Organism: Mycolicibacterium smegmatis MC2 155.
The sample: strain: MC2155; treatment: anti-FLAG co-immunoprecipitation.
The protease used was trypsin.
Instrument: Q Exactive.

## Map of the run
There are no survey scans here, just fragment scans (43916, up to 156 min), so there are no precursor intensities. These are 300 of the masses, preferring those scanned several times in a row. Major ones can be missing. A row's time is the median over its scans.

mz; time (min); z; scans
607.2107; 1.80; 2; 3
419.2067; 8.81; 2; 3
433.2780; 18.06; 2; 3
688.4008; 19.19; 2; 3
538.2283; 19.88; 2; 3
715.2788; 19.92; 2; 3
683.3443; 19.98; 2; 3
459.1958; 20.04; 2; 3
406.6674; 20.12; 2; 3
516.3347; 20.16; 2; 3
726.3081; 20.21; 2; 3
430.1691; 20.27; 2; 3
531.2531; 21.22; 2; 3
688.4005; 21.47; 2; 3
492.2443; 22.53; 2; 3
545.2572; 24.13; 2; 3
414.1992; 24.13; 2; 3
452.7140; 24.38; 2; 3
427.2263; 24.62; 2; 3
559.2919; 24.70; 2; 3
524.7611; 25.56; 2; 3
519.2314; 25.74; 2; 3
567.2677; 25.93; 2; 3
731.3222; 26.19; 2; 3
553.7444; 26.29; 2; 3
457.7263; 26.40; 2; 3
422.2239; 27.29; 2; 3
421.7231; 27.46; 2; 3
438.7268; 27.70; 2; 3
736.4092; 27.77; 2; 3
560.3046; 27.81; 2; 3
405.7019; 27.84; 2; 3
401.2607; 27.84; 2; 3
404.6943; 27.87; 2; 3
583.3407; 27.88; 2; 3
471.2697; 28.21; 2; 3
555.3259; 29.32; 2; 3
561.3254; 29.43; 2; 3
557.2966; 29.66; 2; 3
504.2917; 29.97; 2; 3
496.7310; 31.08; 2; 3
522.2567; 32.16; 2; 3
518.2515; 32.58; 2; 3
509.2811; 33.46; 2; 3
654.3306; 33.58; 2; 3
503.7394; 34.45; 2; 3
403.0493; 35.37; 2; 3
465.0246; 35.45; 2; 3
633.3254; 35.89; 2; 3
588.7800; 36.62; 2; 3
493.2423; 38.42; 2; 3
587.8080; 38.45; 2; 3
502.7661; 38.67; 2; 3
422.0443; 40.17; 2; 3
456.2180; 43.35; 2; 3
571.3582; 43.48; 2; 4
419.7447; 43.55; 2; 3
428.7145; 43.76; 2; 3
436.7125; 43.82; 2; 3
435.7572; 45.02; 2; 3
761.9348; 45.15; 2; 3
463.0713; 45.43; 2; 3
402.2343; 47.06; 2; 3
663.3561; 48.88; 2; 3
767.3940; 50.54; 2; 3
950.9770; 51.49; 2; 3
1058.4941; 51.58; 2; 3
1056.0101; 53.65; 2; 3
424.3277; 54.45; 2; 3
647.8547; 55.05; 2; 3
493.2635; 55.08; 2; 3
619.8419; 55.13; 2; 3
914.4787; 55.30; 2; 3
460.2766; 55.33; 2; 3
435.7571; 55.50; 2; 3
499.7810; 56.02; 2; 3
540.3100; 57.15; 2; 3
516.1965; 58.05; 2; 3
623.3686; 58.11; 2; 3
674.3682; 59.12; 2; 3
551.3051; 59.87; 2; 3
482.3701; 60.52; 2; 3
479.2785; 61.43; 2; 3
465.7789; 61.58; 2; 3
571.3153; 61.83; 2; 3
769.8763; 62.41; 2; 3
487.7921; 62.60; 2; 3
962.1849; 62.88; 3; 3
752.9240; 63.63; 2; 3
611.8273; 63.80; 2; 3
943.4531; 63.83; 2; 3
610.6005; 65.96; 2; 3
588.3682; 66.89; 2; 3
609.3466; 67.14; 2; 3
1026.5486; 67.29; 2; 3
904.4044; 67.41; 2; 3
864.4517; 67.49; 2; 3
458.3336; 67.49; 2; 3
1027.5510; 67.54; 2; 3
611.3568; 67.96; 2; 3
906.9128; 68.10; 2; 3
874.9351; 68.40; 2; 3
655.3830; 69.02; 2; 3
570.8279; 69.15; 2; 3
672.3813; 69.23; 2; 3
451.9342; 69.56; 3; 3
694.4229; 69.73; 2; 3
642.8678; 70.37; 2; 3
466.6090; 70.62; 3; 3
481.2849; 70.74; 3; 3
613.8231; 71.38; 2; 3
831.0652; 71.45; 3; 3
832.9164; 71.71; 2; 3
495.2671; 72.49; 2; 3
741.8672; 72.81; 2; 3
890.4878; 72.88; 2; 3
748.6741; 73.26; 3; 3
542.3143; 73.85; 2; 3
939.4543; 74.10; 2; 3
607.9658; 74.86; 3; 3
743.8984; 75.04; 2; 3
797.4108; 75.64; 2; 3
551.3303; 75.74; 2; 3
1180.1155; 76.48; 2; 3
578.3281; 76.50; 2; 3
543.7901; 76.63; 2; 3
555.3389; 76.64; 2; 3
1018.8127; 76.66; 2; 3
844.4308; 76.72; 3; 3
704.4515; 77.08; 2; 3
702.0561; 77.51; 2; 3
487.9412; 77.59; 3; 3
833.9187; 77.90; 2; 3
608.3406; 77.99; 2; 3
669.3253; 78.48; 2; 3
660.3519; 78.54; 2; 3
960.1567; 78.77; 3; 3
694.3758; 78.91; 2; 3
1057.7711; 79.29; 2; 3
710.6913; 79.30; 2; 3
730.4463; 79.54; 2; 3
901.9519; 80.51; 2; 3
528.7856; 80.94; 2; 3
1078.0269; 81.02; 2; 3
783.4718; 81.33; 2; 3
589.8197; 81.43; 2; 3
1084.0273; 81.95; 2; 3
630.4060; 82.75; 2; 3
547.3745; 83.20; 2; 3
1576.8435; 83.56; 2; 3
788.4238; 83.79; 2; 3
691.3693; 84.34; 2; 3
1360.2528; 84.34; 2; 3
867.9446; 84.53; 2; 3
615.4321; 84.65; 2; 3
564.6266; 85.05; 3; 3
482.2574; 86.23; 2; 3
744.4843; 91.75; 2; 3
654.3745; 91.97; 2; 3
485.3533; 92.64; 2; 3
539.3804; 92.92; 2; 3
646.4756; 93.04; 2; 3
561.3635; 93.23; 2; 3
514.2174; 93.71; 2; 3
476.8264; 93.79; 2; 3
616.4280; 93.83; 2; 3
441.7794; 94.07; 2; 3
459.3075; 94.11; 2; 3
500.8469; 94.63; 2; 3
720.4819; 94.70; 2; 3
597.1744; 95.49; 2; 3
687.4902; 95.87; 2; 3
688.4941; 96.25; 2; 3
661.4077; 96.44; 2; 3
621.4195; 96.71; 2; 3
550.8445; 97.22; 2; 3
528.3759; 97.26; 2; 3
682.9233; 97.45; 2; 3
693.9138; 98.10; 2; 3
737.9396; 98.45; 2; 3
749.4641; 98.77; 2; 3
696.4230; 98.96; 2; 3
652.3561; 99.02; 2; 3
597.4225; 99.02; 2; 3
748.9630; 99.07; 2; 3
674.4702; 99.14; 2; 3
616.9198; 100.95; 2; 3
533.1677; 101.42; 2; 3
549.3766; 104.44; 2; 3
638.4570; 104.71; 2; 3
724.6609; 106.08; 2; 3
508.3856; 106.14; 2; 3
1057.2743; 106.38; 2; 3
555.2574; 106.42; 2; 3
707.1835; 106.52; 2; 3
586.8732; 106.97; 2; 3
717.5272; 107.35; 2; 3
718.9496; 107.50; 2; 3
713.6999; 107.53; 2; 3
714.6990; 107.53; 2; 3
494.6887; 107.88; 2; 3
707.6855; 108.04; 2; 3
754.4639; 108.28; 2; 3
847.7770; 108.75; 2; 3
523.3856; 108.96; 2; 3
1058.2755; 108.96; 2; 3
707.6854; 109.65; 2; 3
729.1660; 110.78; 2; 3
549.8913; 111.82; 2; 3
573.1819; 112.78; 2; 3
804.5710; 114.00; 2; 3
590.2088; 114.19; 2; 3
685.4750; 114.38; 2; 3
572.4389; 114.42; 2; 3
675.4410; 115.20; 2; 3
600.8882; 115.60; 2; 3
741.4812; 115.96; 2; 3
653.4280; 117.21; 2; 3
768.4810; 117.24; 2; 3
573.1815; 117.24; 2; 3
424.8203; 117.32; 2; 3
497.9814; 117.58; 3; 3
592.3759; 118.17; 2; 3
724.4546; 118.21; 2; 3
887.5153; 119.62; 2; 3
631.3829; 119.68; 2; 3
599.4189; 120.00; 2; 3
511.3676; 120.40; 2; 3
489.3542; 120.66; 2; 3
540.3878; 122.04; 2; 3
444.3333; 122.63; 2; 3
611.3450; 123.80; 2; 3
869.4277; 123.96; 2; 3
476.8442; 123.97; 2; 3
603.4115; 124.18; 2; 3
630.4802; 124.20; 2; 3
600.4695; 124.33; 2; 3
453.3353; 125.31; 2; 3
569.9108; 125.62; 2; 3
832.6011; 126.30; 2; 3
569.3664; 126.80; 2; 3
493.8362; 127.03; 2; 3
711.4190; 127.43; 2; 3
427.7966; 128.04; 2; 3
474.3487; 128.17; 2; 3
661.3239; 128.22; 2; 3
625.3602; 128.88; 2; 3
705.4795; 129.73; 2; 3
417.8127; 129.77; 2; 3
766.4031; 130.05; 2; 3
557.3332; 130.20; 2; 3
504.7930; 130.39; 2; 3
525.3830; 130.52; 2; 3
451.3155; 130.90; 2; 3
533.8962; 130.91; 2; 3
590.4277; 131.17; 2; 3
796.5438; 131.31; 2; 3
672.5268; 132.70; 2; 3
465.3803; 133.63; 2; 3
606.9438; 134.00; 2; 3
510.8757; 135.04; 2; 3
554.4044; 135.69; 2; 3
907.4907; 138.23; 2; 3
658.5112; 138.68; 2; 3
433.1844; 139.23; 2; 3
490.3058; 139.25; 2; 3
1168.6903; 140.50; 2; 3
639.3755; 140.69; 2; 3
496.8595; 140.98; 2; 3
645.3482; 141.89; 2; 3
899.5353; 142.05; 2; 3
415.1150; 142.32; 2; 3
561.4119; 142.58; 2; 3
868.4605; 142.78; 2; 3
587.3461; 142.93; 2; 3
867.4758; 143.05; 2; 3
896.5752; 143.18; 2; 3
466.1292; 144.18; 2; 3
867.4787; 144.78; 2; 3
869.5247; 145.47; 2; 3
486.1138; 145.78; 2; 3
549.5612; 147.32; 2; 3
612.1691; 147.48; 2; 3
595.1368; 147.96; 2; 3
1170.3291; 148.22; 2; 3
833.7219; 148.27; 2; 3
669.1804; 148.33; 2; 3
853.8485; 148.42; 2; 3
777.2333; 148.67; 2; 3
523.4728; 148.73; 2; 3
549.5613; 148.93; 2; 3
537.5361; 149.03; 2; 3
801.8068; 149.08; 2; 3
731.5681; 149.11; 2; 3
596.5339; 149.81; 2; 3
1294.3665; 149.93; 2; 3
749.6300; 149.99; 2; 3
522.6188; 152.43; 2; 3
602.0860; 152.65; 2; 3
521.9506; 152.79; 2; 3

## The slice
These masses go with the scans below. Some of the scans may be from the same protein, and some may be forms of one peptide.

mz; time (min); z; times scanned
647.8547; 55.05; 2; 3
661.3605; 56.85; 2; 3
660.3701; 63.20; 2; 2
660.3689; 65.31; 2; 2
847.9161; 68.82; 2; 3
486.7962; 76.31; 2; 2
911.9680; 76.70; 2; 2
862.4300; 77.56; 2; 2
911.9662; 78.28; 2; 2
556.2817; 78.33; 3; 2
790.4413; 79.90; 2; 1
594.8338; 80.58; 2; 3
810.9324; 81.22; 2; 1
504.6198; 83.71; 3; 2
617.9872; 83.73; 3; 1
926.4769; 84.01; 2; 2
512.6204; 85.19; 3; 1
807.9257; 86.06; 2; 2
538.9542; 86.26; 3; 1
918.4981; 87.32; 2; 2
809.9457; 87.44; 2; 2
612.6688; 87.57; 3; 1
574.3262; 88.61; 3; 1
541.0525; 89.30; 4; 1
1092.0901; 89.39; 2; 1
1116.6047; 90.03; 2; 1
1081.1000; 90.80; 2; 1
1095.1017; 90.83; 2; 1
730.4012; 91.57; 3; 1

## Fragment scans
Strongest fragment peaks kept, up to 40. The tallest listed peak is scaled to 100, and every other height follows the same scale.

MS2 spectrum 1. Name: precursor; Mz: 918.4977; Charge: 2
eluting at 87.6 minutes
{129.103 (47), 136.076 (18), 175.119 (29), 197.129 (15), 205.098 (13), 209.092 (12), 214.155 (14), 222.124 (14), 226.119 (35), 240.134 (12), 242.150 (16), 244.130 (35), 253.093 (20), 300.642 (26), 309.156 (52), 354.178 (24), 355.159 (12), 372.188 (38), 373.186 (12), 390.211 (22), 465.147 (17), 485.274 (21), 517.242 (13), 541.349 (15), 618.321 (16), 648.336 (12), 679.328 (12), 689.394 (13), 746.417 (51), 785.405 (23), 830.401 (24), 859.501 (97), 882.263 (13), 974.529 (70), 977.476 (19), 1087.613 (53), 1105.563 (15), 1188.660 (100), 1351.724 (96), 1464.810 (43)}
Assigned peaks: {"y12": 1188.660, "y9": 859.501, "y13": 1351.724, "y10": 974.529, "y11": 1087.613, "y8": 746.417, "y14": 1464.810, "b3": 372.188, "b2": 244.130, "b2-H2O": 226.119, "y1": 175.119, "b3-H2O": 354.178, "y4": 390.211, "b4": 485.274, "Imm-Y": 136.076, "int. QL": 242.150, "int. QL-CO": 214.155, "y7": 689.394, "y4-NH3": 373.186, "b3-NH3": 355.159, "b5": 648.336}
ID: DKQLYTLDLGSLVAGSR (confidence 99%)

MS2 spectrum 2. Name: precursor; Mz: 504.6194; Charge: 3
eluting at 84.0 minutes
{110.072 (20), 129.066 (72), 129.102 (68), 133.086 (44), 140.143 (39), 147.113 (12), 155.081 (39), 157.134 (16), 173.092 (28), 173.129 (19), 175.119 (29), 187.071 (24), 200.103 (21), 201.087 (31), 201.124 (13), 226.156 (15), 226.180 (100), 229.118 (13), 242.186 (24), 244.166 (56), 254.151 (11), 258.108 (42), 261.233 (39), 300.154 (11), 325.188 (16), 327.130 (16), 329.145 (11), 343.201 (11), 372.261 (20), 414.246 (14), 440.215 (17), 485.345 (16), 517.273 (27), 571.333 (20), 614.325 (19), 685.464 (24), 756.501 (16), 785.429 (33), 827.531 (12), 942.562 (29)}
Assigned peaks: {"b2": 129.066, "y1-H2O": 129.102, "y2": 244.166, "int. AEG": 258.108, "y9": 942.562, "y6": 685.464, "b3": 200.103, "y3": 372.261, "y7": 756.501, "y4": 485.345, "y2-H2O": 226.156, "y8": 827.531, "y1": 147.113, "b4": 329.145, "int. AID": 300.154}
ID: GAAEGAIDAASILKPK (confidence 99%)

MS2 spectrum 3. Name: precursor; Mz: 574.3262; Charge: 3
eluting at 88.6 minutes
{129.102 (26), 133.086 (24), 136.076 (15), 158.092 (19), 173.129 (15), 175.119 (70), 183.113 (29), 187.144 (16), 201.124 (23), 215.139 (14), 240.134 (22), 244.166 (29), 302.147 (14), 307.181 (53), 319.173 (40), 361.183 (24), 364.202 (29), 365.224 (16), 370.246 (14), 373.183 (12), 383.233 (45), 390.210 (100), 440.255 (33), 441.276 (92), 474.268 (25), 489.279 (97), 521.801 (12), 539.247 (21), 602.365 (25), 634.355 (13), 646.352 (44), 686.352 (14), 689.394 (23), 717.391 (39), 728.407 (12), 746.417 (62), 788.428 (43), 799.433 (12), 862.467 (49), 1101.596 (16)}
Relative to scan 1, this peptide measures about 115.02 Da lighter. Shared peaks include that scan's y1, y4, y7 and y8. Moved by the same mass: that scan's b4 to 370.246 (b3 here).
Assigned peaks: {"y4": 390.210, "y5": 489.279, "y1": 175.119, "y8": 746.417, "b7": 862.467, "y15-NH3 2+": 788.428, "y3": 319.173, "int. SL-H2O": 183.113, "y6": 602.365, "y7": 689.394, "int. SL": 201.124, "b2-NH3": 240.134, "y1-NH3": 158.092, "int. TL-CO": 187.144, "b10-H2O": 1101.596, "int. SL-CO": 173.129, "Imm-Y": 136.076, "int. TL": 215.139, "y3-NH3": 302.147, "b3": 370.246, "b5": 634.355, "y4-NH3": 373.183, "y8-H2O": 728.407}
ID: KQLYTLDLGSLVAGSR (confidence 99%)

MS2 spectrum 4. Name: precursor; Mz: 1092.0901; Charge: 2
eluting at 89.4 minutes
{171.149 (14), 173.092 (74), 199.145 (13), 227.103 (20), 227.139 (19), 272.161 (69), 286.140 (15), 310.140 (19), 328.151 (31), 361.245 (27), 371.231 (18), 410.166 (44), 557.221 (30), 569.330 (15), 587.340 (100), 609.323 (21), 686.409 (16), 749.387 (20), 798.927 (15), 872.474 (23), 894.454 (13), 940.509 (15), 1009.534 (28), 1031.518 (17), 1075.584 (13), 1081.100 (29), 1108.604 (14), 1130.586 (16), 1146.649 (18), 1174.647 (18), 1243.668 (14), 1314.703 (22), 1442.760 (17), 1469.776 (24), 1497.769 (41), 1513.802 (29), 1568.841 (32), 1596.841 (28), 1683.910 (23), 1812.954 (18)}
Assigned peaks: -
ID: not identified

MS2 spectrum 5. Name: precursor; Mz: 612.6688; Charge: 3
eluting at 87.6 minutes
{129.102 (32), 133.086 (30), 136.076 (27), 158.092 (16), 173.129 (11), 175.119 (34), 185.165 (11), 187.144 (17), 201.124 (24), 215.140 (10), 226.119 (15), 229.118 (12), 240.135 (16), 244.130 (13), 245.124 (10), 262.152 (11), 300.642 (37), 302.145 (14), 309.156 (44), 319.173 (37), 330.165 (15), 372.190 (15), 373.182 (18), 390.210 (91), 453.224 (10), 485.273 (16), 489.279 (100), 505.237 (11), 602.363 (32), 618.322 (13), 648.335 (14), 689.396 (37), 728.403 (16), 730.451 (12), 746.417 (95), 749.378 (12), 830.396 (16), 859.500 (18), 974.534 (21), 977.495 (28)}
The same neutral mass as scan 1, in a different charge state and at about the same time. Shared peaks include scan 1's b4, b5, y1, y4, y7, y8, y9 and y10.
Assigned peaks: {"y5": 489.279, "y8": 746.417, "y4": 390.210, "y3": 319.173, "y7": 689.396, "y1": 175.119, "y6": 602.363, "b8": 977.495, "Imm-Y": 136.076, "int. SL": 201.124, "y10": 974.534, "y9": 859.500, "y4-NH3": 373.182, "int. TL-CO": 187.144, "y1-NH3": 158.092, "y8-H2O": 728.403, "b4": 485.273, "int. TLD": 330.165, "b3": 372.190, "b2-H2O": 226.119, "b5": 648.335, "y3-NH3": 302.145, "b2": 244.130, "int. LD": 229.118, "b6": 749.378, "y2": 262.152, "int. SL-CO": 173.129, "int. TL": 215.140, "y2-NH3": 245.124}
ID: DKQLYTLDLGSLVAGSR (confidence 99%)

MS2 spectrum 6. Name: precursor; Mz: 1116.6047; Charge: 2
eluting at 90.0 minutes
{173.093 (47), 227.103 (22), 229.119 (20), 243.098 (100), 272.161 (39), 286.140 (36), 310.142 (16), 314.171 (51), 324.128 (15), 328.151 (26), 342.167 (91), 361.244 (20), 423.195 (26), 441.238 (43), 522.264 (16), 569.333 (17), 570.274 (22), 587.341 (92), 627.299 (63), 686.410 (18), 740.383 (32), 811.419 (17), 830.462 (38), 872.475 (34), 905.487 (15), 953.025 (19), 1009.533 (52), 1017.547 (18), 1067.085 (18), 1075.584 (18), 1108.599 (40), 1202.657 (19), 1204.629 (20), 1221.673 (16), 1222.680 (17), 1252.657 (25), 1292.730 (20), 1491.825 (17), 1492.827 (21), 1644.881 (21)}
Assigned peaks: {"y5-NH3": 587.341, "y7": 830.462, "y11": 1252.657, "y18 2+": 953.025, "y19 2+": 1017.547, "y20 2+": 1067.085, "b6": 569.333}
ID: VVEGLAQAIVHGEVPETLKDK (confidence 80%)

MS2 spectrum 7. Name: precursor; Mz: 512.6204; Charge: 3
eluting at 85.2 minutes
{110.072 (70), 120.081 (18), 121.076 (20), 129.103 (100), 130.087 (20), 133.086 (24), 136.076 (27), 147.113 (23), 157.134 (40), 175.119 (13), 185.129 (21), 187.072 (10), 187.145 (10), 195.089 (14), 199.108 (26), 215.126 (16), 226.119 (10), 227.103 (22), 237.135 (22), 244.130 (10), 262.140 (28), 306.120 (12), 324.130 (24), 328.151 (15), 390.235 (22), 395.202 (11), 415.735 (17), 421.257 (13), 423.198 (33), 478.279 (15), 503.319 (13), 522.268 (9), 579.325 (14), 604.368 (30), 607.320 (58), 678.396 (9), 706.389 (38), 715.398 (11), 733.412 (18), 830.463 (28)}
Assigned peaks: {"y1-H2O": 129.103, "Imm-H": 110.072, "b6": 607.320, "a2": 157.134, "b7": 706.389, "int. VHGE": 423.198, "y5": 604.368, "y7": 830.463, "y2": 262.140, "int. PE-CO": 199.108, "int. HGE": 324.130, "y1": 147.113, "int. VH": 237.135, "y3": 390.235, "int. PE": 227.103, "b2": 185.129, "y1-NH3": 130.087, "y6": 733.412, "y7 2+": 415.735, "int. PET": 328.151, "b5": 478.279, "int. HG": 195.089, "a6": 579.325, "b4": 421.257, "y4": 503.319, "int. HGE-H2O": 306.120, "y6-H2O": 715.398, "y2-H2O": 244.130, "int. GE": 187.072, "a7": 678.396}
ID: AIVHGEVPETLKDK (confidence 99%)

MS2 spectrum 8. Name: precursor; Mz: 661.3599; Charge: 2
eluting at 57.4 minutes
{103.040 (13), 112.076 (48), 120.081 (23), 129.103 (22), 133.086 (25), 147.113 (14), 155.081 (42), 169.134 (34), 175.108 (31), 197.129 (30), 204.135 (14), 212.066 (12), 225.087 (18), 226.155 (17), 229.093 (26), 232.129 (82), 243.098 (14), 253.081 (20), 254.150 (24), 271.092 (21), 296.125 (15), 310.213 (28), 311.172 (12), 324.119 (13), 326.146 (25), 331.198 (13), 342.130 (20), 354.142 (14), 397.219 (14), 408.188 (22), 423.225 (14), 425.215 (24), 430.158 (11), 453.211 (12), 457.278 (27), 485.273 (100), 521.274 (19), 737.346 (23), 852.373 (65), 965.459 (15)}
Assigned peaks: {"y5": 485.273, "y2": 232.129, "y1": 175.108, "int. PVL": 310.213, "b2": 229.093, "b3": 326.146, "b4": 425.215, "int. PGV": 254.150, "b4-NH3": 408.188, "b5-NH3": 521.274, "a4": 397.219, "y3": 331.198, "int. NPV": 311.172, "b2-NH3": 212.066}
ID: NNPVLIGEPGVGK[+27.9949] (confidence 35%)

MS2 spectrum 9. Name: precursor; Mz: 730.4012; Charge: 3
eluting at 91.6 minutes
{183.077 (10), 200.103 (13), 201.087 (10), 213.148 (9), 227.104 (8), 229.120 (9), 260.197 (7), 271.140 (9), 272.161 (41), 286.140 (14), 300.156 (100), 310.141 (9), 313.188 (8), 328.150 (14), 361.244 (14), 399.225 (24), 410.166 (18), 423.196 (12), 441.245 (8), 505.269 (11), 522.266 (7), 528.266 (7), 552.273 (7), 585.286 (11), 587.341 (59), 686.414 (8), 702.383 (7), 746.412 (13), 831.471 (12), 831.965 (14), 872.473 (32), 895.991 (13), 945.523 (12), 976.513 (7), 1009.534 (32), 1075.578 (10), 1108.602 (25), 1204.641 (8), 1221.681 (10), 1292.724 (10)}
Assigned peaks: {"b3": 300.156, "y5": 587.341, "a3": 272.161, "y8": 872.473, "y9": 1009.534, "y10": 1108.602, "b4": 399.225, "int. VEG": 286.140, "y16 2+ isotope": 831.965, "int. PET": 328.150, "y3": 361.244, "y17 2+": 895.991, "y14 2+": 746.412, "int. AQ": 200.103, "y18 2+": 945.523, "int. VHGE": 423.196, "y16 2+": 831.471, "y9 2+": 505.269, "b6": 585.286, "y12": 1292.724, "b2-H2O": 183.077, "y11": 1221.681, "b2": 201.087, "int. AQA": 271.140, "int. PET-H2O": 310.141, "int. VE": 229.120, "int. LAQ": 313.188, "y6": 686.414, "int. PE": 227.104, "y2": 260.197, "b5": 528.266, "y13-NH3 2+": 702.383}
ID: [+27.9949]-TAVVEGLAQAIVHGEVPETLK (confidence 90%)

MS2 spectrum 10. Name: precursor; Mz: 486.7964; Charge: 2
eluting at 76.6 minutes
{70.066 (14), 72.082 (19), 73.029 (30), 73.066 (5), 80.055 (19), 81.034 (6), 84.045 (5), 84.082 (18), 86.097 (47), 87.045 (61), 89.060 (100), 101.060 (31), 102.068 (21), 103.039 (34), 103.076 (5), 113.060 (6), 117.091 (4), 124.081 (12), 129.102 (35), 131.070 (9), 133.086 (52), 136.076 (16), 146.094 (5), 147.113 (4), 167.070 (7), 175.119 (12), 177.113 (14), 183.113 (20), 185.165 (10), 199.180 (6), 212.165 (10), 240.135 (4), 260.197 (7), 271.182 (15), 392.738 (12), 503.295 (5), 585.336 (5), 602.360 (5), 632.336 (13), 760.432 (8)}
Assigned peaks: {"Imm-L/I": 86.097, "Imm-V": 72.082, "Imm-K-NH3": 84.082, "y5": 632.336, "y1": 175.119, "a2": 185.165, "y6": 760.432, "y4": 503.295, "Imm-E-H2O": 84.045}
ID: VLKEINTR (confidence 99%)

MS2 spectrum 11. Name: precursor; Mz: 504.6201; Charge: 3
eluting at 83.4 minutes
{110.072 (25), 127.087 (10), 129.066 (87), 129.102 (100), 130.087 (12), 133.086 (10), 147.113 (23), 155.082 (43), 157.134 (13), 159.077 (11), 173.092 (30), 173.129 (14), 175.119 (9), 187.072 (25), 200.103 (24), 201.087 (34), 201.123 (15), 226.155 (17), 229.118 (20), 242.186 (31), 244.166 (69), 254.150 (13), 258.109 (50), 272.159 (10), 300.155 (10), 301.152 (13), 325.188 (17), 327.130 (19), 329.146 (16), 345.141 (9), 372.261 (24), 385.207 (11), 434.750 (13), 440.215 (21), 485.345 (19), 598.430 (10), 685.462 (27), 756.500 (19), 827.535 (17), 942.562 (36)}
Same precursor as scan 2. The peaks in common include that scan's y1, y2, y3, y4, y6, y7, y8 and y9.
Assigned peaks: {"y1-H2O": 129.102, "b2": 129.066, "y2": 244.166, "int. AEG": 258.109, "y9": 942.562, "y6": 685.462, "b3": 200.103, "y3": 372.261, "y1": 147.113, "y4": 485.345, "y7": 756.500, "y8": 827.535, "y2-H2O": 226.155, "b4": 329.146, "int. ASI-H2O": 254.150, "a4": 301.152, "y1-NH3": 130.087, "int. AID": 300.155, "int. ASI": 272.159, "y5": 598.430, "int. DAAS": 345.141}
ID: GAAEGAIDAASILKPK (confidence 99%)

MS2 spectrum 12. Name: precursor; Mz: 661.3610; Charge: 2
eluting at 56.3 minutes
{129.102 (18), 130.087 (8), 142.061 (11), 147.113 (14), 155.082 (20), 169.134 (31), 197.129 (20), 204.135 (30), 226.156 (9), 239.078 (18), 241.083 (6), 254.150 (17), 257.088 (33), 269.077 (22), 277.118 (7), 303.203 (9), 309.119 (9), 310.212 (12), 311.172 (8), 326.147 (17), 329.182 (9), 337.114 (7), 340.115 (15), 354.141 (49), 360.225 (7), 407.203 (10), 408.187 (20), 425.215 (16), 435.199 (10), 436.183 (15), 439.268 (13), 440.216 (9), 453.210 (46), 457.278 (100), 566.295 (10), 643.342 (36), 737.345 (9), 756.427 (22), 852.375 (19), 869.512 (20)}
Assigned peaks: {"y5": 457.278, "b3": 354.141, "b4": 453.210, "y7": 643.342, "b2": 257.088, "int. PV-CO": 169.134, "y2": 204.135, "y8": 756.427, "int. PG": 155.082, "int. PV": 197.129, "y9": 869.512, "b2-H2O": 239.078, "y1-H2O": 129.102, "int. PGV": 254.150, "a3": 326.147, "a4": 425.215, "b4-NH3": 436.183, "y1": 147.113, "int. PVL": 310.212, "b4-H2O": 435.199, "b5": 566.295, "y3": 303.203, "y1-NH3": 130.087, "int. NPV": 311.172, "y4": 360.225, "b3-NH3": 337.114}
ID: [+27.9949]-NNPVLIGEPGVGK (confidence 85%)

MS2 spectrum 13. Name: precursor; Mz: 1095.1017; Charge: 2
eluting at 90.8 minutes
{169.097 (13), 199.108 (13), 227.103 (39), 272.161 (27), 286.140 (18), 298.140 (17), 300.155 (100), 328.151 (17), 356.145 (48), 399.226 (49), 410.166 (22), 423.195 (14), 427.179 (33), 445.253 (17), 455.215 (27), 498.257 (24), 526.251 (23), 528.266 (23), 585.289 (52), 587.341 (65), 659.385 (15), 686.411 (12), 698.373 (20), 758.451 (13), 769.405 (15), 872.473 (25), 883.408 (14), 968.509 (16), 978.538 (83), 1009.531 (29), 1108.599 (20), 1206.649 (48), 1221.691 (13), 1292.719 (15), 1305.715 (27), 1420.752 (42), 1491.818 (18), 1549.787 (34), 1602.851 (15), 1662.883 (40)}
The same neutral mass as scan 9, at another charge. The peaks in common include scan 9's b6, y5, y6, y8, y9, y10, y11 and y12.
Assigned peaks: {"b3": 300.155, "y5": 587.341, "b6": 585.289, "b4": 399.226, "int. PE": 227.103, "y9": 1009.531, "a3": 272.161, "int. EVPE": 455.215, "y8": 872.473, "b5": 528.266, "y10": 1108.599, "b7": 698.373, "int. VEG": 286.140, "y14": 1491.818, "int. PET": 328.151, "b10": 968.509, "b16": 1602.851, "y12": 1292.719, "b8": 769.405, "y11": 1221.691, "int. PE-CO": 199.108, "y6": 686.411}
ID: [+27.9949]-TAVVEGLAQAIVHGEVPETLK (confidence 90%)

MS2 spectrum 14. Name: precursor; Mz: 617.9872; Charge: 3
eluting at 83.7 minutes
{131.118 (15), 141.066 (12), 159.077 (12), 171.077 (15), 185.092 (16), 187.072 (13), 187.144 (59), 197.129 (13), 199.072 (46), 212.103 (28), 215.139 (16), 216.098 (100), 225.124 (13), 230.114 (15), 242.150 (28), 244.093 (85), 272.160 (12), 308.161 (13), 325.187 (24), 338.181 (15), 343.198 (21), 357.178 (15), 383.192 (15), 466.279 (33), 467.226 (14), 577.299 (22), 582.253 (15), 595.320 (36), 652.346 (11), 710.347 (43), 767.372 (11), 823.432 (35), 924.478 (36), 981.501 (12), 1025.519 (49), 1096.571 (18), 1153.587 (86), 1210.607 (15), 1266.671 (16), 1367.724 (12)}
Assigned peaks: {"a2": 216.098, "y10": 1153.587, "b2": 244.093, "int. TI-CO": 187.144, "y8": 1025.519, "y5": 710.347, "y7": 924.478, "y4": 595.320, "y6": 823.432, "y3": 466.279, "int. QT-H2O": 212.103, "int. LQ": 242.150, "int. LQT-H2O": 325.187, "y10 2+": 577.299, "int. LQT": 343.198, "y9": 1096.571, "int. TI": 215.139, "y11": 1266.671, "int. QT": 230.114, "b3": 357.178, "b4-H2O": 467.226, "int. TI-H2O": 197.129, "y12": 1367.724, "int. TIG": 272.160}
ID: [+57.0215]-GELQTIGATTLDEYRK (confidence 70%)

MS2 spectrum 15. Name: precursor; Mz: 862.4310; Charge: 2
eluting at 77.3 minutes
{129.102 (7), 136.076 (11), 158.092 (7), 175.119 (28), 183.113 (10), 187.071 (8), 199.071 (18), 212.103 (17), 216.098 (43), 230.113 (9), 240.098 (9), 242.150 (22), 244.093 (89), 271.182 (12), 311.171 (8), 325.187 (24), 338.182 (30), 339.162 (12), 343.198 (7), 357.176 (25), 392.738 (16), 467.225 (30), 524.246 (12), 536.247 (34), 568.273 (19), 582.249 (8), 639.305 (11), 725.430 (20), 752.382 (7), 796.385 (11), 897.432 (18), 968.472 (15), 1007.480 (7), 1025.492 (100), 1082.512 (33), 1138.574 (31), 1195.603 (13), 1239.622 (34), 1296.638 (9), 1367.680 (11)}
Assigned peaks: {"y9": 1025.492, "b2": 244.093, "a2": 216.098, "y11": 1239.622, "y10": 1138.574, "y2": 338.182, "y3": 467.225, "y1": 175.119, "b3": 357.176, "int. LQT-H2O": 325.187, "int. LQ": 242.150, "b5-H2O": 568.273, "y7": 897.432, "int. QT-H2O": 212.103, "y8": 968.472, "b3-H2O": 339.162, "y6": 796.385, "y12": 1367.680, "Imm-Y": 136.076, "int. QT": 230.113, "y4": 582.249, "int. LQT": 343.198, "y1-NH3": 158.092, "y9-H2O": 1007.480}
ID: [+57.0215]-GELQTIGATTLDEYR (confidence 70%)

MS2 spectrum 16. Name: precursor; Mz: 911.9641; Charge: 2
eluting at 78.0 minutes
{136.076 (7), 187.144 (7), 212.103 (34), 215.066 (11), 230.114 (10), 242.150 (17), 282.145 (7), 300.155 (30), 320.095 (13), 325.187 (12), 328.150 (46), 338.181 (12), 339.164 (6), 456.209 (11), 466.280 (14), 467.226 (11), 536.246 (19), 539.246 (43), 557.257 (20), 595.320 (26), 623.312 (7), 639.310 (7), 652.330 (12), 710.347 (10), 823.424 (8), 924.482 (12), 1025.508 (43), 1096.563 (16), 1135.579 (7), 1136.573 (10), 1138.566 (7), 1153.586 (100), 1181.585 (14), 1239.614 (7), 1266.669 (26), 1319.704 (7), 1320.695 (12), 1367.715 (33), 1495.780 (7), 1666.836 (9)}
Assigned peaks: {"y10": 1153.586, "b3": 328.150, "b5-H2O": 539.246, "int. QT-H2O": 212.103, "y12": 1367.715, "a3": 300.155, "y4": 595.320, "y11": 1266.669, "b5": 557.257, "int. LQ": 242.150, "y9": 1096.563, "y3": 466.280, "y7": 924.482, "b6-H2O": 652.330, "b4": 456.209, "b2": 215.066, "y5": 710.347, "y10-H2O isotope": 1136.573, "int. QT": 230.114, "y6": 823.424, "y10-H2O": 1135.579, "y13": 1495.780, "Imm-Y": 136.076}
ID: [+27.9949]-GELQTIGATTLDEYRK (confidence 90%)

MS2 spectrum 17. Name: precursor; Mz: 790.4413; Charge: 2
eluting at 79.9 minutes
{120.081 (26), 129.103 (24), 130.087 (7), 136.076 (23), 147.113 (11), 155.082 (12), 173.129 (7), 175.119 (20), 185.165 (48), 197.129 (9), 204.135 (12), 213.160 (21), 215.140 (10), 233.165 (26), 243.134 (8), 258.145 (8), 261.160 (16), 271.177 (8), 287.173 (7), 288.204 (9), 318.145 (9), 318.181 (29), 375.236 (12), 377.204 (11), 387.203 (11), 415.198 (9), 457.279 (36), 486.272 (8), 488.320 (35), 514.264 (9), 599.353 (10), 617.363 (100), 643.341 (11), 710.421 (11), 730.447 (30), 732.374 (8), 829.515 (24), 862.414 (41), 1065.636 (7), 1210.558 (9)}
Assigned peaks: {"y5": 457.279, "y1-H2O": 129.103, "y2": 204.135, "y1": 147.113, "y7": 643.341, "b2": 287.173, "y1-NH3": 130.087, "y11": 1065.636}
ID: [+57.0215]-TKNNPVLIGEPGVGK (confidence 35%)

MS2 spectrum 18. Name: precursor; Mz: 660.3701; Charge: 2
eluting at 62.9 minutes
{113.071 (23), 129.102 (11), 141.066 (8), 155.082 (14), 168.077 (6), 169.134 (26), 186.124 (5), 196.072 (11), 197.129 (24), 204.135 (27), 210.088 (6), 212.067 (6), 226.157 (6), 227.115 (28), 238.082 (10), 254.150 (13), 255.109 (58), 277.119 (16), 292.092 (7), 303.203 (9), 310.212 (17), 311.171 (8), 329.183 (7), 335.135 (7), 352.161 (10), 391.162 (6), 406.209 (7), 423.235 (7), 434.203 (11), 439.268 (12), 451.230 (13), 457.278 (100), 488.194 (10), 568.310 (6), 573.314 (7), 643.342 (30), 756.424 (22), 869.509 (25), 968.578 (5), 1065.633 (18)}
Relative to scan 12, the neutral mass is about 1.98 Da lighter. The peaks in common include that scan's y2, y3, y5, y7, y8 and y9. Moved by the same mass: scan 12's b2 to 255.109, b3 to 352.161, b4 to 451.230.
Assigned peaks: {"y5": 457.278, "b2": 255.109, "y7": 643.342, "a2": 227.115, "y2": 204.135, "int. PV-CO": 169.134, "y9": 869.509, "int. PV": 197.129, "a1": 113.071, "y8": 756.424, "y11": 1065.633, "int. PVL": 310.212, "int. PG": 155.082, "b4": 451.230, "int. PGV": 254.150, "y1-H2O": 129.102, "b4-NH3": 434.203, "b3": 352.161, "b2-NH3": 238.082, "y3": 303.203, "b1": 141.066, "int. NPV": 311.171, "a4": 423.235, "b3-NH3": 335.135, "y6-H2O": 568.310, "y10": 968.578, "y2-H2O": 186.124}
ID: [+26.0157]-NNPVLIGEPGVGK (confidence 85%)

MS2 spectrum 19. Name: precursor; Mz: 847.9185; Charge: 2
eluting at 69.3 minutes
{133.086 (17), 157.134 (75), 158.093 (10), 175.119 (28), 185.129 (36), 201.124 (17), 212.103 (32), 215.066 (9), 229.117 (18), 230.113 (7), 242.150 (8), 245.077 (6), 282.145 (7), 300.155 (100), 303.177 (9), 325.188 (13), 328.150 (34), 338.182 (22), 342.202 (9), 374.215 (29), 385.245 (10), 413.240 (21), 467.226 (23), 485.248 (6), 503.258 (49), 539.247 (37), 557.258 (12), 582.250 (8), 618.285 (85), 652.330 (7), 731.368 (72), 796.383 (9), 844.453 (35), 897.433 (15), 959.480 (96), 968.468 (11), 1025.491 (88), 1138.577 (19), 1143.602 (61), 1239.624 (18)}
Against scan 16, the neutral mass is about 128.09 Da lighter. Recurring here: scan 16's b2, b3 and b5. Moved by the same mass: that scan's y3 to 338.182 (y2 here), y4 to 467.226 (y3 here), y5 to 582.250 (y4 here), y7 to 796.383 (y6 here), y9 to 968.468 (y8 here).
Assigned peaks: {"a3": 300.155, "y9": 1025.491, "b5-H2O": 539.247, "b3": 328.150, "int. GAT-H2O": 212.103, "y1": 175.119, "y3": 467.226, "y2": 338.182, "y10": 1138.577, "y11": 1239.624, "y7": 897.433, "b5": 557.258, "y8": 968.468, "y1-NH3": 158.093, "b2": 215.066, "y6": 796.383, "int. IGA": 242.150, "y4": 582.250, "b6-H2O": 652.330, "int. GAT": 230.113}
ID: [+27.9949]-GELQTIGATTLDEYR (confidence 80%)

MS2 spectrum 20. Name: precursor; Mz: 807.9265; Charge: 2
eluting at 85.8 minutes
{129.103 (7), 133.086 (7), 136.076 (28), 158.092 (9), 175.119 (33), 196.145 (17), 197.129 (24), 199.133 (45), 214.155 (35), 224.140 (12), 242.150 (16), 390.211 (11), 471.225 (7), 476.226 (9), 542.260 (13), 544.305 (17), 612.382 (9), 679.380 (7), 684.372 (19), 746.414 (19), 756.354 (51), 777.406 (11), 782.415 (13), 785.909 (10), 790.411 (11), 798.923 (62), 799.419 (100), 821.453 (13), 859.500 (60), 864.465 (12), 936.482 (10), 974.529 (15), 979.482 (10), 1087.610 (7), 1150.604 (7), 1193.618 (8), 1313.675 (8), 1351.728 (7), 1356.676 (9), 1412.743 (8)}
Assigned peaks: -
ID: none found

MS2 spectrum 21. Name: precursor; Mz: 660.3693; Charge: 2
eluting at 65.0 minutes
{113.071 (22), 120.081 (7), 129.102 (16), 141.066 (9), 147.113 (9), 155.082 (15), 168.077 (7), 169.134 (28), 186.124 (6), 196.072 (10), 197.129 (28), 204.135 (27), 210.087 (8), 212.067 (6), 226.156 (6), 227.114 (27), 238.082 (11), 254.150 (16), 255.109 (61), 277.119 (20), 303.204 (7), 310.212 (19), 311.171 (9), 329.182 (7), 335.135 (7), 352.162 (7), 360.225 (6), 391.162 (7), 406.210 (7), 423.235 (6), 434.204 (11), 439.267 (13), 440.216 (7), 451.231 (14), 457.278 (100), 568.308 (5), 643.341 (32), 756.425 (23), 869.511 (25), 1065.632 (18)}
Same precursor as scan 18, but 2 min later. Recurring here: scan 18's b4, y2, y3, y5, y7, y8, y9 and y11.
Assigned peaks: {"y5": 457.278, "b2": 255.109, "y7": 643.341, "int. PV": 197.129, "int. PV-CO": 169.134, "y2": 204.135, "a2": 227.114, "y9": 869.511, "y8": 756.425, "a1": 113.071, "int. PVL": 310.212, "y11": 1065.632, "int. PGV": 254.150, "y1-H2O": 129.102, "int. PG": 155.082, "b4": 451.231, "b2-NH3": 238.082, "b4-NH3": 434.204, "int. NPV": 311.171, "y1": 147.113, "b1": 141.066, "b3": 352.162, "y3": 303.204, "b3-NH3": 335.135, "y4": 360.225, "a4": 423.235, "y2-H2O": 186.124, "y6-H2O": 568.308}
ID: [+26.0157]-NNPVLIGEPGVGK (confidence 85%)

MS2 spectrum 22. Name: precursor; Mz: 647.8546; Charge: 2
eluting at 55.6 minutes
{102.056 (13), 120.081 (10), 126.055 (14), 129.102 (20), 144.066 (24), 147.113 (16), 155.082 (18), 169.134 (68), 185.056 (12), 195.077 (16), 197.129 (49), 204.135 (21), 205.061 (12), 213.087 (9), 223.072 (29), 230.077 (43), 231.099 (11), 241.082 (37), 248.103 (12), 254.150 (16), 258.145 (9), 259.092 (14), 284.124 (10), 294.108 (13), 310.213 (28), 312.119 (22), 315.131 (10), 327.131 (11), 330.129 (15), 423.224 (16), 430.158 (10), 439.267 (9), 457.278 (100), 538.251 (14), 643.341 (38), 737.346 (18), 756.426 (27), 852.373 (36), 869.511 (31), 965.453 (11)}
Compared with scan 21, this peptide measures about 25.03 Da lighter. Recurring here: that scan's y1, y2, y5, y7, y8 and y9. Shifted by that mass: that scan's b2 to 230.077, b3 to 327.131.
Assigned peaks: {"y5": 457.278, "b2": 230.077, "y7": 643.341, "y9": 869.511, "int. PVL": 310.213, "y8": 756.426, "y2": 204.135, "y1-H2O": 129.102, "y1": 147.113, "int. PGV": 254.150, "Imm-E": 102.056, "b3": 327.131, "int. GEP": 284.124}
ID: N[+0.9840]NPVLIGEPGVGK (confidence 50%) or NN[+0.9840]PVLIGEPGVGK (confidence 45%)

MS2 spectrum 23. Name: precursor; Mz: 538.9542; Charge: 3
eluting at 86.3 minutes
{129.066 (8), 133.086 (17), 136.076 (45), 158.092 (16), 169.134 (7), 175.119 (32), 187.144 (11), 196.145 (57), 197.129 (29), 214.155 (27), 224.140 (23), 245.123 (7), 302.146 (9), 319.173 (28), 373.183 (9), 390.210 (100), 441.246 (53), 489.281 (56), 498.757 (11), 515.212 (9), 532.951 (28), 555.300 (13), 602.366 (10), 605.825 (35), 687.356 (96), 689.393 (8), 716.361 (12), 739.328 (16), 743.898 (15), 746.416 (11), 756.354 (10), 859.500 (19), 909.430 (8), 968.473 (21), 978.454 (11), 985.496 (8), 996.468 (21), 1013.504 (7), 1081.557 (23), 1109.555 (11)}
Compared with scan 3, this peptide measures about 106.12 Da lighter. Recurring here: that scan's y1, y3, y4, y5, y6, y7 and y8. Shifted by that mass: scan 3's b7 to 756.354 (b6 here).
Assigned peaks: {"y4": 390.210, "y13 2+": 687.356, "y5": 489.281, "Imm-Y": 136.076, "y12 2+": 605.825, "y1": 175.119, "y3": 319.173, "precursor-H2O 3+": 532.951, "a2": 214.155, "b2-H2O": 224.140, "b9-NH3": 996.468, "y9": 859.500, "b6-NH3": 739.328, "y1-NH3": 158.092, "y14 2+": 743.898, "y11 2+": 555.300, "y8": 746.416, "y10 2+": 498.757, "b10-NH3": 1109.555, "y6": 602.366, "b6": 756.354, "y4-NH3": 373.183, "int. YTLD[+21.9819]": 515.212, "y3-NH3": 302.146, "y7": 689.393, "int. AG": 129.066, "b8-NH3": 909.430, "y2-NH3": 245.123}
ID: QLYTLDLGSLVAGSR + a sodium ion in place of a proton (+21.982 Da) (site open) (confidence 90%)

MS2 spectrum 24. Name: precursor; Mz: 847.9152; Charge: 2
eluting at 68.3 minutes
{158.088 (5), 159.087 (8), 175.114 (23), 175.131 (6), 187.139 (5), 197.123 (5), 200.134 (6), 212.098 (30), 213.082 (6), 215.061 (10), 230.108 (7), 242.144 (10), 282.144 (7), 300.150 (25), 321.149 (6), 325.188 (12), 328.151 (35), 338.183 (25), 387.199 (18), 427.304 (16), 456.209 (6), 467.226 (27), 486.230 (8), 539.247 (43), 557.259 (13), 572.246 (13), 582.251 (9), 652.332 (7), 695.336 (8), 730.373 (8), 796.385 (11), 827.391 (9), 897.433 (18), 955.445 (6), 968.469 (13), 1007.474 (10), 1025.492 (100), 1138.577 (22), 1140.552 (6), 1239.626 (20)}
Against scan 16, the neutral mass is about 128.10 Da lighter. The peaks in common include scan 16's b3, b4 and b5. Shifted by that mass: scan 16's y3 to 338.183 (y2 here), y4 to 467.226 (y3 here), y5 to 582.251 (y4 here), y6 to 695.336 (y5 here), y7 to 796.385 (y6 here).
Assigned peaks: {"y9": 1025.492, "b5-H2O": 539.247, "b3": 328.151, "y3": 467.226, "y2": 338.183, "y10": 1138.577, "y11": 1239.626, "y7": 897.433, "b5": 557.259, "y8": 968.469, "y6": 796.385, "y9-H2O": 1007.474, "y4": 582.251, "y5": 695.336, "b6-H2O": 652.332, "b4": 456.209}
ID: [+27.9949]-GELQTIGATTLDEYR (confidence 85%)

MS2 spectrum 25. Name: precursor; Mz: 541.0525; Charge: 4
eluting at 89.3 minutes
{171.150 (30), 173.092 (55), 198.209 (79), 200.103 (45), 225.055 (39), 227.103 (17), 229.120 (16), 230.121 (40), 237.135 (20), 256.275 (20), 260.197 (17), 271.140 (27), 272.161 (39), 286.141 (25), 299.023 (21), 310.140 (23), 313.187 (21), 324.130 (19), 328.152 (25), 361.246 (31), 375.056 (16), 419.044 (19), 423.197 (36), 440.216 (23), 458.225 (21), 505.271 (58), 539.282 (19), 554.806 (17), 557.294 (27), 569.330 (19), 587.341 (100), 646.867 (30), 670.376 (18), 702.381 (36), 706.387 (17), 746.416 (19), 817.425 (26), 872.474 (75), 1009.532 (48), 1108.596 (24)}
Against scan 9, the neutral mass is about 28.00 Da lighter. Recurring here: scan 9's y2, y3, y5, y8, y9, y9 2+, y10 and y14 2+. Shifted by that mass: scan 9's b3 to 272.161, b6 to 557.294.
Assigned peaks: {"y5": 587.341, "y8": 872.474, "y9 2+": 505.271, "b2": 173.092, "y9": 1009.532, "int. AQ": 200.103, "b3": 272.161, "int. VHGE": 423.197, "y13-NH3 2+": 702.381, "y3": 361.246, "y12 2+": 646.867, "b6": 557.294, "int. AQA": 271.140, "int. VEG": 286.141, "int. PET": 328.152, "y10": 1108.596, "int. PET-H2O": 310.140, "int. LAQ": 313.187, "y4-NH3 2+": 237.135, "y14 2+": 746.416, "y5-H2O": 569.330, "b6-H2O": 539.282, "int. HGE": 324.130, "b7": 670.376, "int. PE": 227.103, "y10 2+": 554.806, "y2": 260.197, "int. VE": 229.120}
ID: TAVVEGLAQAIVHGEVPETLK (confidence 99%)

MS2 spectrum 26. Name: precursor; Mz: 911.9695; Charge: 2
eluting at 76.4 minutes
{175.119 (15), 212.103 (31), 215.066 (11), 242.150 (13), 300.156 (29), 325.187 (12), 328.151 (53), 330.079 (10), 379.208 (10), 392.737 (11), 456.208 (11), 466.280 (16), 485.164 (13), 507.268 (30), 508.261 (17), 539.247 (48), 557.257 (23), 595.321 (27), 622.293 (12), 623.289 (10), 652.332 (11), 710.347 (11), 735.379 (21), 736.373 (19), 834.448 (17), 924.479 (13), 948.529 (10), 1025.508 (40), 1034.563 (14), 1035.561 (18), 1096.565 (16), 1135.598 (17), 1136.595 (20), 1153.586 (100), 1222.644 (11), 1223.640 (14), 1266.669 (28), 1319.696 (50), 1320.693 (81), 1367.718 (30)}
Same precursor as scan 16, but 2 min earlier. The peaks in common include scan 16's y3, y4, y5, y7, y9, y10, y11 and y12.
Assigned peaks: {"y10": 1153.586, "b3": 328.151, "b5-H2O": 539.247, "y12": 1367.718, "a3": 300.156, "y11": 1266.669, "y4": 595.321, "b5": 557.257, "y3": 466.280, "y9": 1096.565, "int. LQ": 242.150, "y7": 924.479, "b4": 456.208, "b2": 215.066, "y5": 710.347, "b6-H2O": 652.332}
ID: [+27.9949]-GELQTIGATTLDEYRK (confidence 85%)

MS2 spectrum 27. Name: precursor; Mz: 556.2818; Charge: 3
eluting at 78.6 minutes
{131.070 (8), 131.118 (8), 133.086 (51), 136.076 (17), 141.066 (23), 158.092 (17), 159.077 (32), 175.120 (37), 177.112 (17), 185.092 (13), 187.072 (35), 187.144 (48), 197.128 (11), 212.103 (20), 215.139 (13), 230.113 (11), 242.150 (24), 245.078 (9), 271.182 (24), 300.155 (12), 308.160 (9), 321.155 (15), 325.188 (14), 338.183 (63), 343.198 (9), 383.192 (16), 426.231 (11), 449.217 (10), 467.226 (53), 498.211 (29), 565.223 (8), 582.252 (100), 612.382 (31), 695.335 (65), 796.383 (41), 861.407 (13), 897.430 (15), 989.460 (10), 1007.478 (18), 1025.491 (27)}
Compared with scan 24, the neutral mass is about 27.99 Da lighter. Shared peaks include that scan's y2, y3, y4, y5, y6, y7 and y9. Moved by the same mass: scan 24's b3 to 300.155.
Assigned peaks: {"y4": 582.252, "y5": 695.335, "y2": 338.183, "y3": 467.226, "int. TI-CO": 187.144, "y6": 796.383, "y1": 175.120, "b2": 187.072, "a2": 159.077, "y9": 1025.491, "int. LQ": 242.150, "int. QT-H2O": 212.103, "y9-H2O": 1007.478, "y1-NH3": 158.092, "Imm-Y": 136.076, "y2-NH3": 321.155, "y7": 897.430, "int. LQT-H2O": 325.188, "int. TI": 215.139, "b3": 300.155, "int. QT": 230.113, "int. TI-H2O": 197.128, "y7 2+": 449.217, "int. LQT": 343.198, "int. DE": 245.078, "y4-NH3": 565.223}
ID: GELQTIGATTLDEYR (confidence 99%)

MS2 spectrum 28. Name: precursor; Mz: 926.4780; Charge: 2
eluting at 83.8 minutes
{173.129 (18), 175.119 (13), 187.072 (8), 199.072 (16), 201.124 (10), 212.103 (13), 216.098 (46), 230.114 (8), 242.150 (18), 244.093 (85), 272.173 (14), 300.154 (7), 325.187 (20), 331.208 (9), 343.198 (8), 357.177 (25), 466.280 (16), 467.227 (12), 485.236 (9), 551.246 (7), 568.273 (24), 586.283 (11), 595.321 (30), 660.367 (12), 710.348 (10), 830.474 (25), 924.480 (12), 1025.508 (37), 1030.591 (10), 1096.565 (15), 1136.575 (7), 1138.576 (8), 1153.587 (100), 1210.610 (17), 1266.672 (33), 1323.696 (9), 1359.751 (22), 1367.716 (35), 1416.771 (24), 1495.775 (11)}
Relative to scan 26, the neutral mass is about 29.02 Da heavier. Recurring here: scan 26's y3, y4, y5, y7, y9, y10, y11 and y12. Shifted by that mass: that scan's b3 to 357.177, b4 to 485.236, b5 to 586.283.
Assigned peaks: {"y10": 1153.587, "b2": 244.093, "a2": 216.098, "y12": 1367.716, "y11": 1266.672, "y4": 595.321, "b3": 357.177, "b5-H2O": 568.273, "int. LQT-H2O": 325.187, "int. LQ": 242.150, "y3": 466.280, "y9": 1096.565, "int. QT-H2O": 212.103, "y7": 924.480, "b4-H2O": 467.227, "y13": 1495.775, "b5": 586.283, "y5": 710.348, "b4": 485.236, "int. LQT": 343.198, "int. QT": 230.114}
ID: [+57.0215]-GELQTIGATTLDEYRK (confidence 70%)

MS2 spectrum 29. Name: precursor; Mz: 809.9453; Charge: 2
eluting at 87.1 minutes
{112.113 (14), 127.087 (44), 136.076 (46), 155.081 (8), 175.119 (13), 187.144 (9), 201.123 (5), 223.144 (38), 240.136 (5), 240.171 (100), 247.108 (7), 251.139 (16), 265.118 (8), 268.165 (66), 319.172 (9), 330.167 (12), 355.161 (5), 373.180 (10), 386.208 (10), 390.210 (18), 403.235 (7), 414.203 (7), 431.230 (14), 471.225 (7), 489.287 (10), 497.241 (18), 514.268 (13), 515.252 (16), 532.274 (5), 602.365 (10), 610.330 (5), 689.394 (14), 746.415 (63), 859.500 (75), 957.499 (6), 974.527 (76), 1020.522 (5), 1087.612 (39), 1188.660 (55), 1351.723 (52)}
Against scan 23, this peptide measures about 4.04 Da heavier. The peaks in common include scan 23's y1, y3, y4, y6, y7, y8 and y9.
Assigned peaks: {"a2": 240.171, "y10": 974.527, "y9": 859.500, "b2": 268.165, "y8": 746.415, "y12": 1188.660, "y13": 1351.723, "Imm-Y": 136.076, "a1": 127.087, "y11": 1087.612, "y4": 390.210, "b4-NH3": 515.252, "b2-NH3": 251.139, "b3": 431.230, "y7": 689.394, "y1": 175.119, "b4-H2O": 514.268, "int. TLD": 330.167, "y6": 602.365, "y4-NH3": 373.180, "y3": 319.172, "b1": 155.081, "int. YT": 265.118, "b3-NH3": 414.203, "a3": 403.235, "int. YT-H2O": 247.108, "y10-NH3": 957.499, "b4": 532.274, "int. SL": 201.123}
ID: [+26.0157]-QLYTLDLGSLVAGSR (confidence 75%)

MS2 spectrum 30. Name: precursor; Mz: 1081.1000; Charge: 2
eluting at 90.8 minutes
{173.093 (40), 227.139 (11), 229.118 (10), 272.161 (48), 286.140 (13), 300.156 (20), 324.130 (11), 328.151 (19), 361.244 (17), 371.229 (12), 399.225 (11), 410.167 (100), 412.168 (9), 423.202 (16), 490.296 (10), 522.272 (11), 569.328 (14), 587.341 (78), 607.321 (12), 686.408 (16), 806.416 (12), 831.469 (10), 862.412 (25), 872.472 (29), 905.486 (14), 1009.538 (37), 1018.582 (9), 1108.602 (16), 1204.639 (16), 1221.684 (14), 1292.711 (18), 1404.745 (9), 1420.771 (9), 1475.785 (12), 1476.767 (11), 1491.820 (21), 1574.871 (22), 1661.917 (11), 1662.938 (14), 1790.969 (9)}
The same neutral mass as scan 25, at another charge, but 2 min later. Shared peaks include that scan's b2, b3, y3, y5, y8, y9 and y10.
Assigned peaks: {"y5": 587.341, "b3": 272.161, "b2": 173.093, "y9": 1009.538, "y8": 872.472, "b16": 1574.871, "y14": 1491.820, "int. EGL": 300.156, "int. PET": 328.151, "y12": 1292.711, "y3": 361.244, "int. VHGE": 423.202, "y10": 1108.602, "y6": 686.408, "y5-H2O": 569.328, "y11": 1221.684, "int. VEG": 286.140, "b4": 371.229, "b15": 1475.785, "y16": 1661.917, "int. HGE": 324.130, "int. AVVE": 399.225, "int. VE": 229.118, "y16 2+": 831.469, "y17": 1790.969, "y13": 1420.771}
ID: TAVVEGLAQAIVHGEVPETLK (confidence 99%)

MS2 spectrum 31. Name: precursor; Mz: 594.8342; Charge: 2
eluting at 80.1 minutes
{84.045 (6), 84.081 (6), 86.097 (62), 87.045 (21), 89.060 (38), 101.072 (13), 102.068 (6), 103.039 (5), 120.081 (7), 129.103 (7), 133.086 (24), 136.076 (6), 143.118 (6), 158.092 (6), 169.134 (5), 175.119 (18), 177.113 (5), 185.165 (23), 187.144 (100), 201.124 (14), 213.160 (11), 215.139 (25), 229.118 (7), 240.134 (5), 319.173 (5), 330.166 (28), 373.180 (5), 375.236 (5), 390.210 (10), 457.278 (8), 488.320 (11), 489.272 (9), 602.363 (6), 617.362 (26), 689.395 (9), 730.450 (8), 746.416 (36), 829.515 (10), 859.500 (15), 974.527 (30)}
Against scan 3, the neutral mass is about 532.30 Da lighter. Shared peaks include scan 3's y1, y3, y4, y6, y7 and y8. Moved by the same mass: that scan's b7 to 330.166 (b3 here).
Assigned peaks: {"a2": 187.144, "Imm-L/I": 86.097, "y8": 746.416, "y10": 974.527, "b3": 330.166, "b2": 215.139, "int. LV-CO": 185.165, "y1": 175.119, "y9": 859.500, "int. SL": 201.124, "int. LV": 213.160, "y4": 390.210, "y7": 689.395, "int. LD": 229.118, "y6": 602.363, "y1-NH3": 158.092, "y4-NH3": 373.180, "y3": 319.173}
ID: TLDLGSLVAGSR (confidence 99%)

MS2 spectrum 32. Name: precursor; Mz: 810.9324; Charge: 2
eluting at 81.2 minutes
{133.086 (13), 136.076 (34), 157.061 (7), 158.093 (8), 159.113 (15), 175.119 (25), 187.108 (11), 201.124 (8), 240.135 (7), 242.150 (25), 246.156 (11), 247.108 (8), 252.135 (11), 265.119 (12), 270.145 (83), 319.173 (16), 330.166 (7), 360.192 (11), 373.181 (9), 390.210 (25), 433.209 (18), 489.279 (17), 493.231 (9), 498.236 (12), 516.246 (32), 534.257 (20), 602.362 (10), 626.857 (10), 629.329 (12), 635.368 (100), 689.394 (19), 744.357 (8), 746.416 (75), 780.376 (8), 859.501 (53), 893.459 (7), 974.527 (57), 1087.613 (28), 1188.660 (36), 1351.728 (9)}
Relative to scan 23, the neutral mass is about 6.01 Da heavier. Shared peaks include that scan's y1, y3, y4, y5, y6, y7, y8 and y9.
Assigned peaks: {"b2": 270.145, "y8": 746.416, "y10": 974.527, "y9": 859.501, "y12": 1188.660, "Imm-Y": 136.076, "b4-H2O": 516.246, "y11": 1087.613, "y1": 175.119, "a2": 242.150, "y4": 390.210, "b4": 534.257, "y7": 689.394, "b3": 433.209, "y5": 489.279, "y3": 319.173, "b5-H2O": 629.329, "int. YT": 265.119, "b2-H2O": 252.135, "y6": 602.362, "y13": 1351.728, "y4-NH3": 373.181, "int. YTLD": 493.231, "b6-H2O": 744.357, "int. YT-H2O": 247.108, "y1-NH3": 158.093, "int. SL": 201.124, "b1": 157.061, "int. TLD": 330.166}
ID: [+27.9949]-QLYTLDLGSLVAGSR (confidence 90%)

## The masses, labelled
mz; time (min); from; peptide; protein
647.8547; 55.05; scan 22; N[+0.9840]NPVLIGEPGVGK (site uncertain); clpC1
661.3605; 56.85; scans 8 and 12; [+27.9949]-NNPVLIGEPGVGK; clpC1
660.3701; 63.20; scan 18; [+26.0157]-NNPVLIGEPGVGK; clpC1
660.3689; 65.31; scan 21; [+26.0157]-NNPVLIGEPGVGK; clpC1
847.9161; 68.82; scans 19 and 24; [+27.9949]-GELQTIGATTLDEYR; clpC1
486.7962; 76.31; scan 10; VLKEINTR; clpC1
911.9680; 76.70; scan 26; [+27.9949]-GELQTIGATTLDEYRK; clpC1
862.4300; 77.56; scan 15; [+57.0215]-GELQTIGATTLDEYR (uncertain); clpC1, if the peptide is right
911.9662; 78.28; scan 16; [+27.9949]-GELQTIGATTLDEYRK; clpC1
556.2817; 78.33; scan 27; GELQTIGATTLDEYR; clpC1
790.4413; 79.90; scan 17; [+57.0215]-TKNNPVLIGEPGVGK (only a guess); clpC1, if the peptide is right
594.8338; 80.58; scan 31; TLDLGSLVAGSR; clpC1
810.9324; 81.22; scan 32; [+27.9949]-QLYTLDLGSLVAGSR; clpC1
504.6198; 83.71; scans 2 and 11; GAAEGAIDAASILKPK; clpC1
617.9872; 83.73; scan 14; [+57.0215]-GELQTIGATTLDEYRK (uncertain); clpC1, if the peptide is right
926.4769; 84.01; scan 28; [+57.0215]-GELQTIGATTLDEYRK (uncertain); clpC1, if the peptide is right
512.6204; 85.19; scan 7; AIVHGEVPETLKDK; clpC1
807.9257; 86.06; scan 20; not assigned; -
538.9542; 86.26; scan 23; QLYTLDLGSLVAGSR + a sodium ion in place of a proton (+21.982 Da) (site open); clpC1
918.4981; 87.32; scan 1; DKQLYTLDLGSLVAGSR; clpC1
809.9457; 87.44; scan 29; [+26.0157]-QLYTLDLGSLVAGSR (uncertain); clpC1, if the peptide is right
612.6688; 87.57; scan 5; DKQLYTLDLGSLVAGSR; clpC1
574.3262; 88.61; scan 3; KQLYTLDLGSLVAGSR; clpC1
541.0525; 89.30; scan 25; TAVVEGLAQAIVHGEVPETLK; clpC1
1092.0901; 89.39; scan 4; not assigned; -
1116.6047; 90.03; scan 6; VVEGLAQAIVHGEVPETLKDK (uncertain); clpC1, if the peptide is right
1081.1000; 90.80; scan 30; TAVVEGLAQAIVHGEVPETLK; clpC1
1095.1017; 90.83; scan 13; [+27.9949]-TAVVEGLAQAIVHGEVPETLK; clpC1
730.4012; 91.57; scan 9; [+27.9949]-TAVVEGLAQAIVHGEVPETLK; clpC1

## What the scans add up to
- Scans 1, 2, 3, 5, 7, 9, 10, 11, 12, 13, 16, 18, 21, 22, 23, 24, 25, 26, 27, 30, 31 and 32: 11 peptides of ATP-dependent Clp protease ATP-binding subunit ClpC1 (clpC1, A0R574). These scans cover residues 210-260, 272-279, 296-311 and 315-330 of its 848 residues. Scans 6, 8, 14, 15, 17, 19, 28 and 29 may belong here too.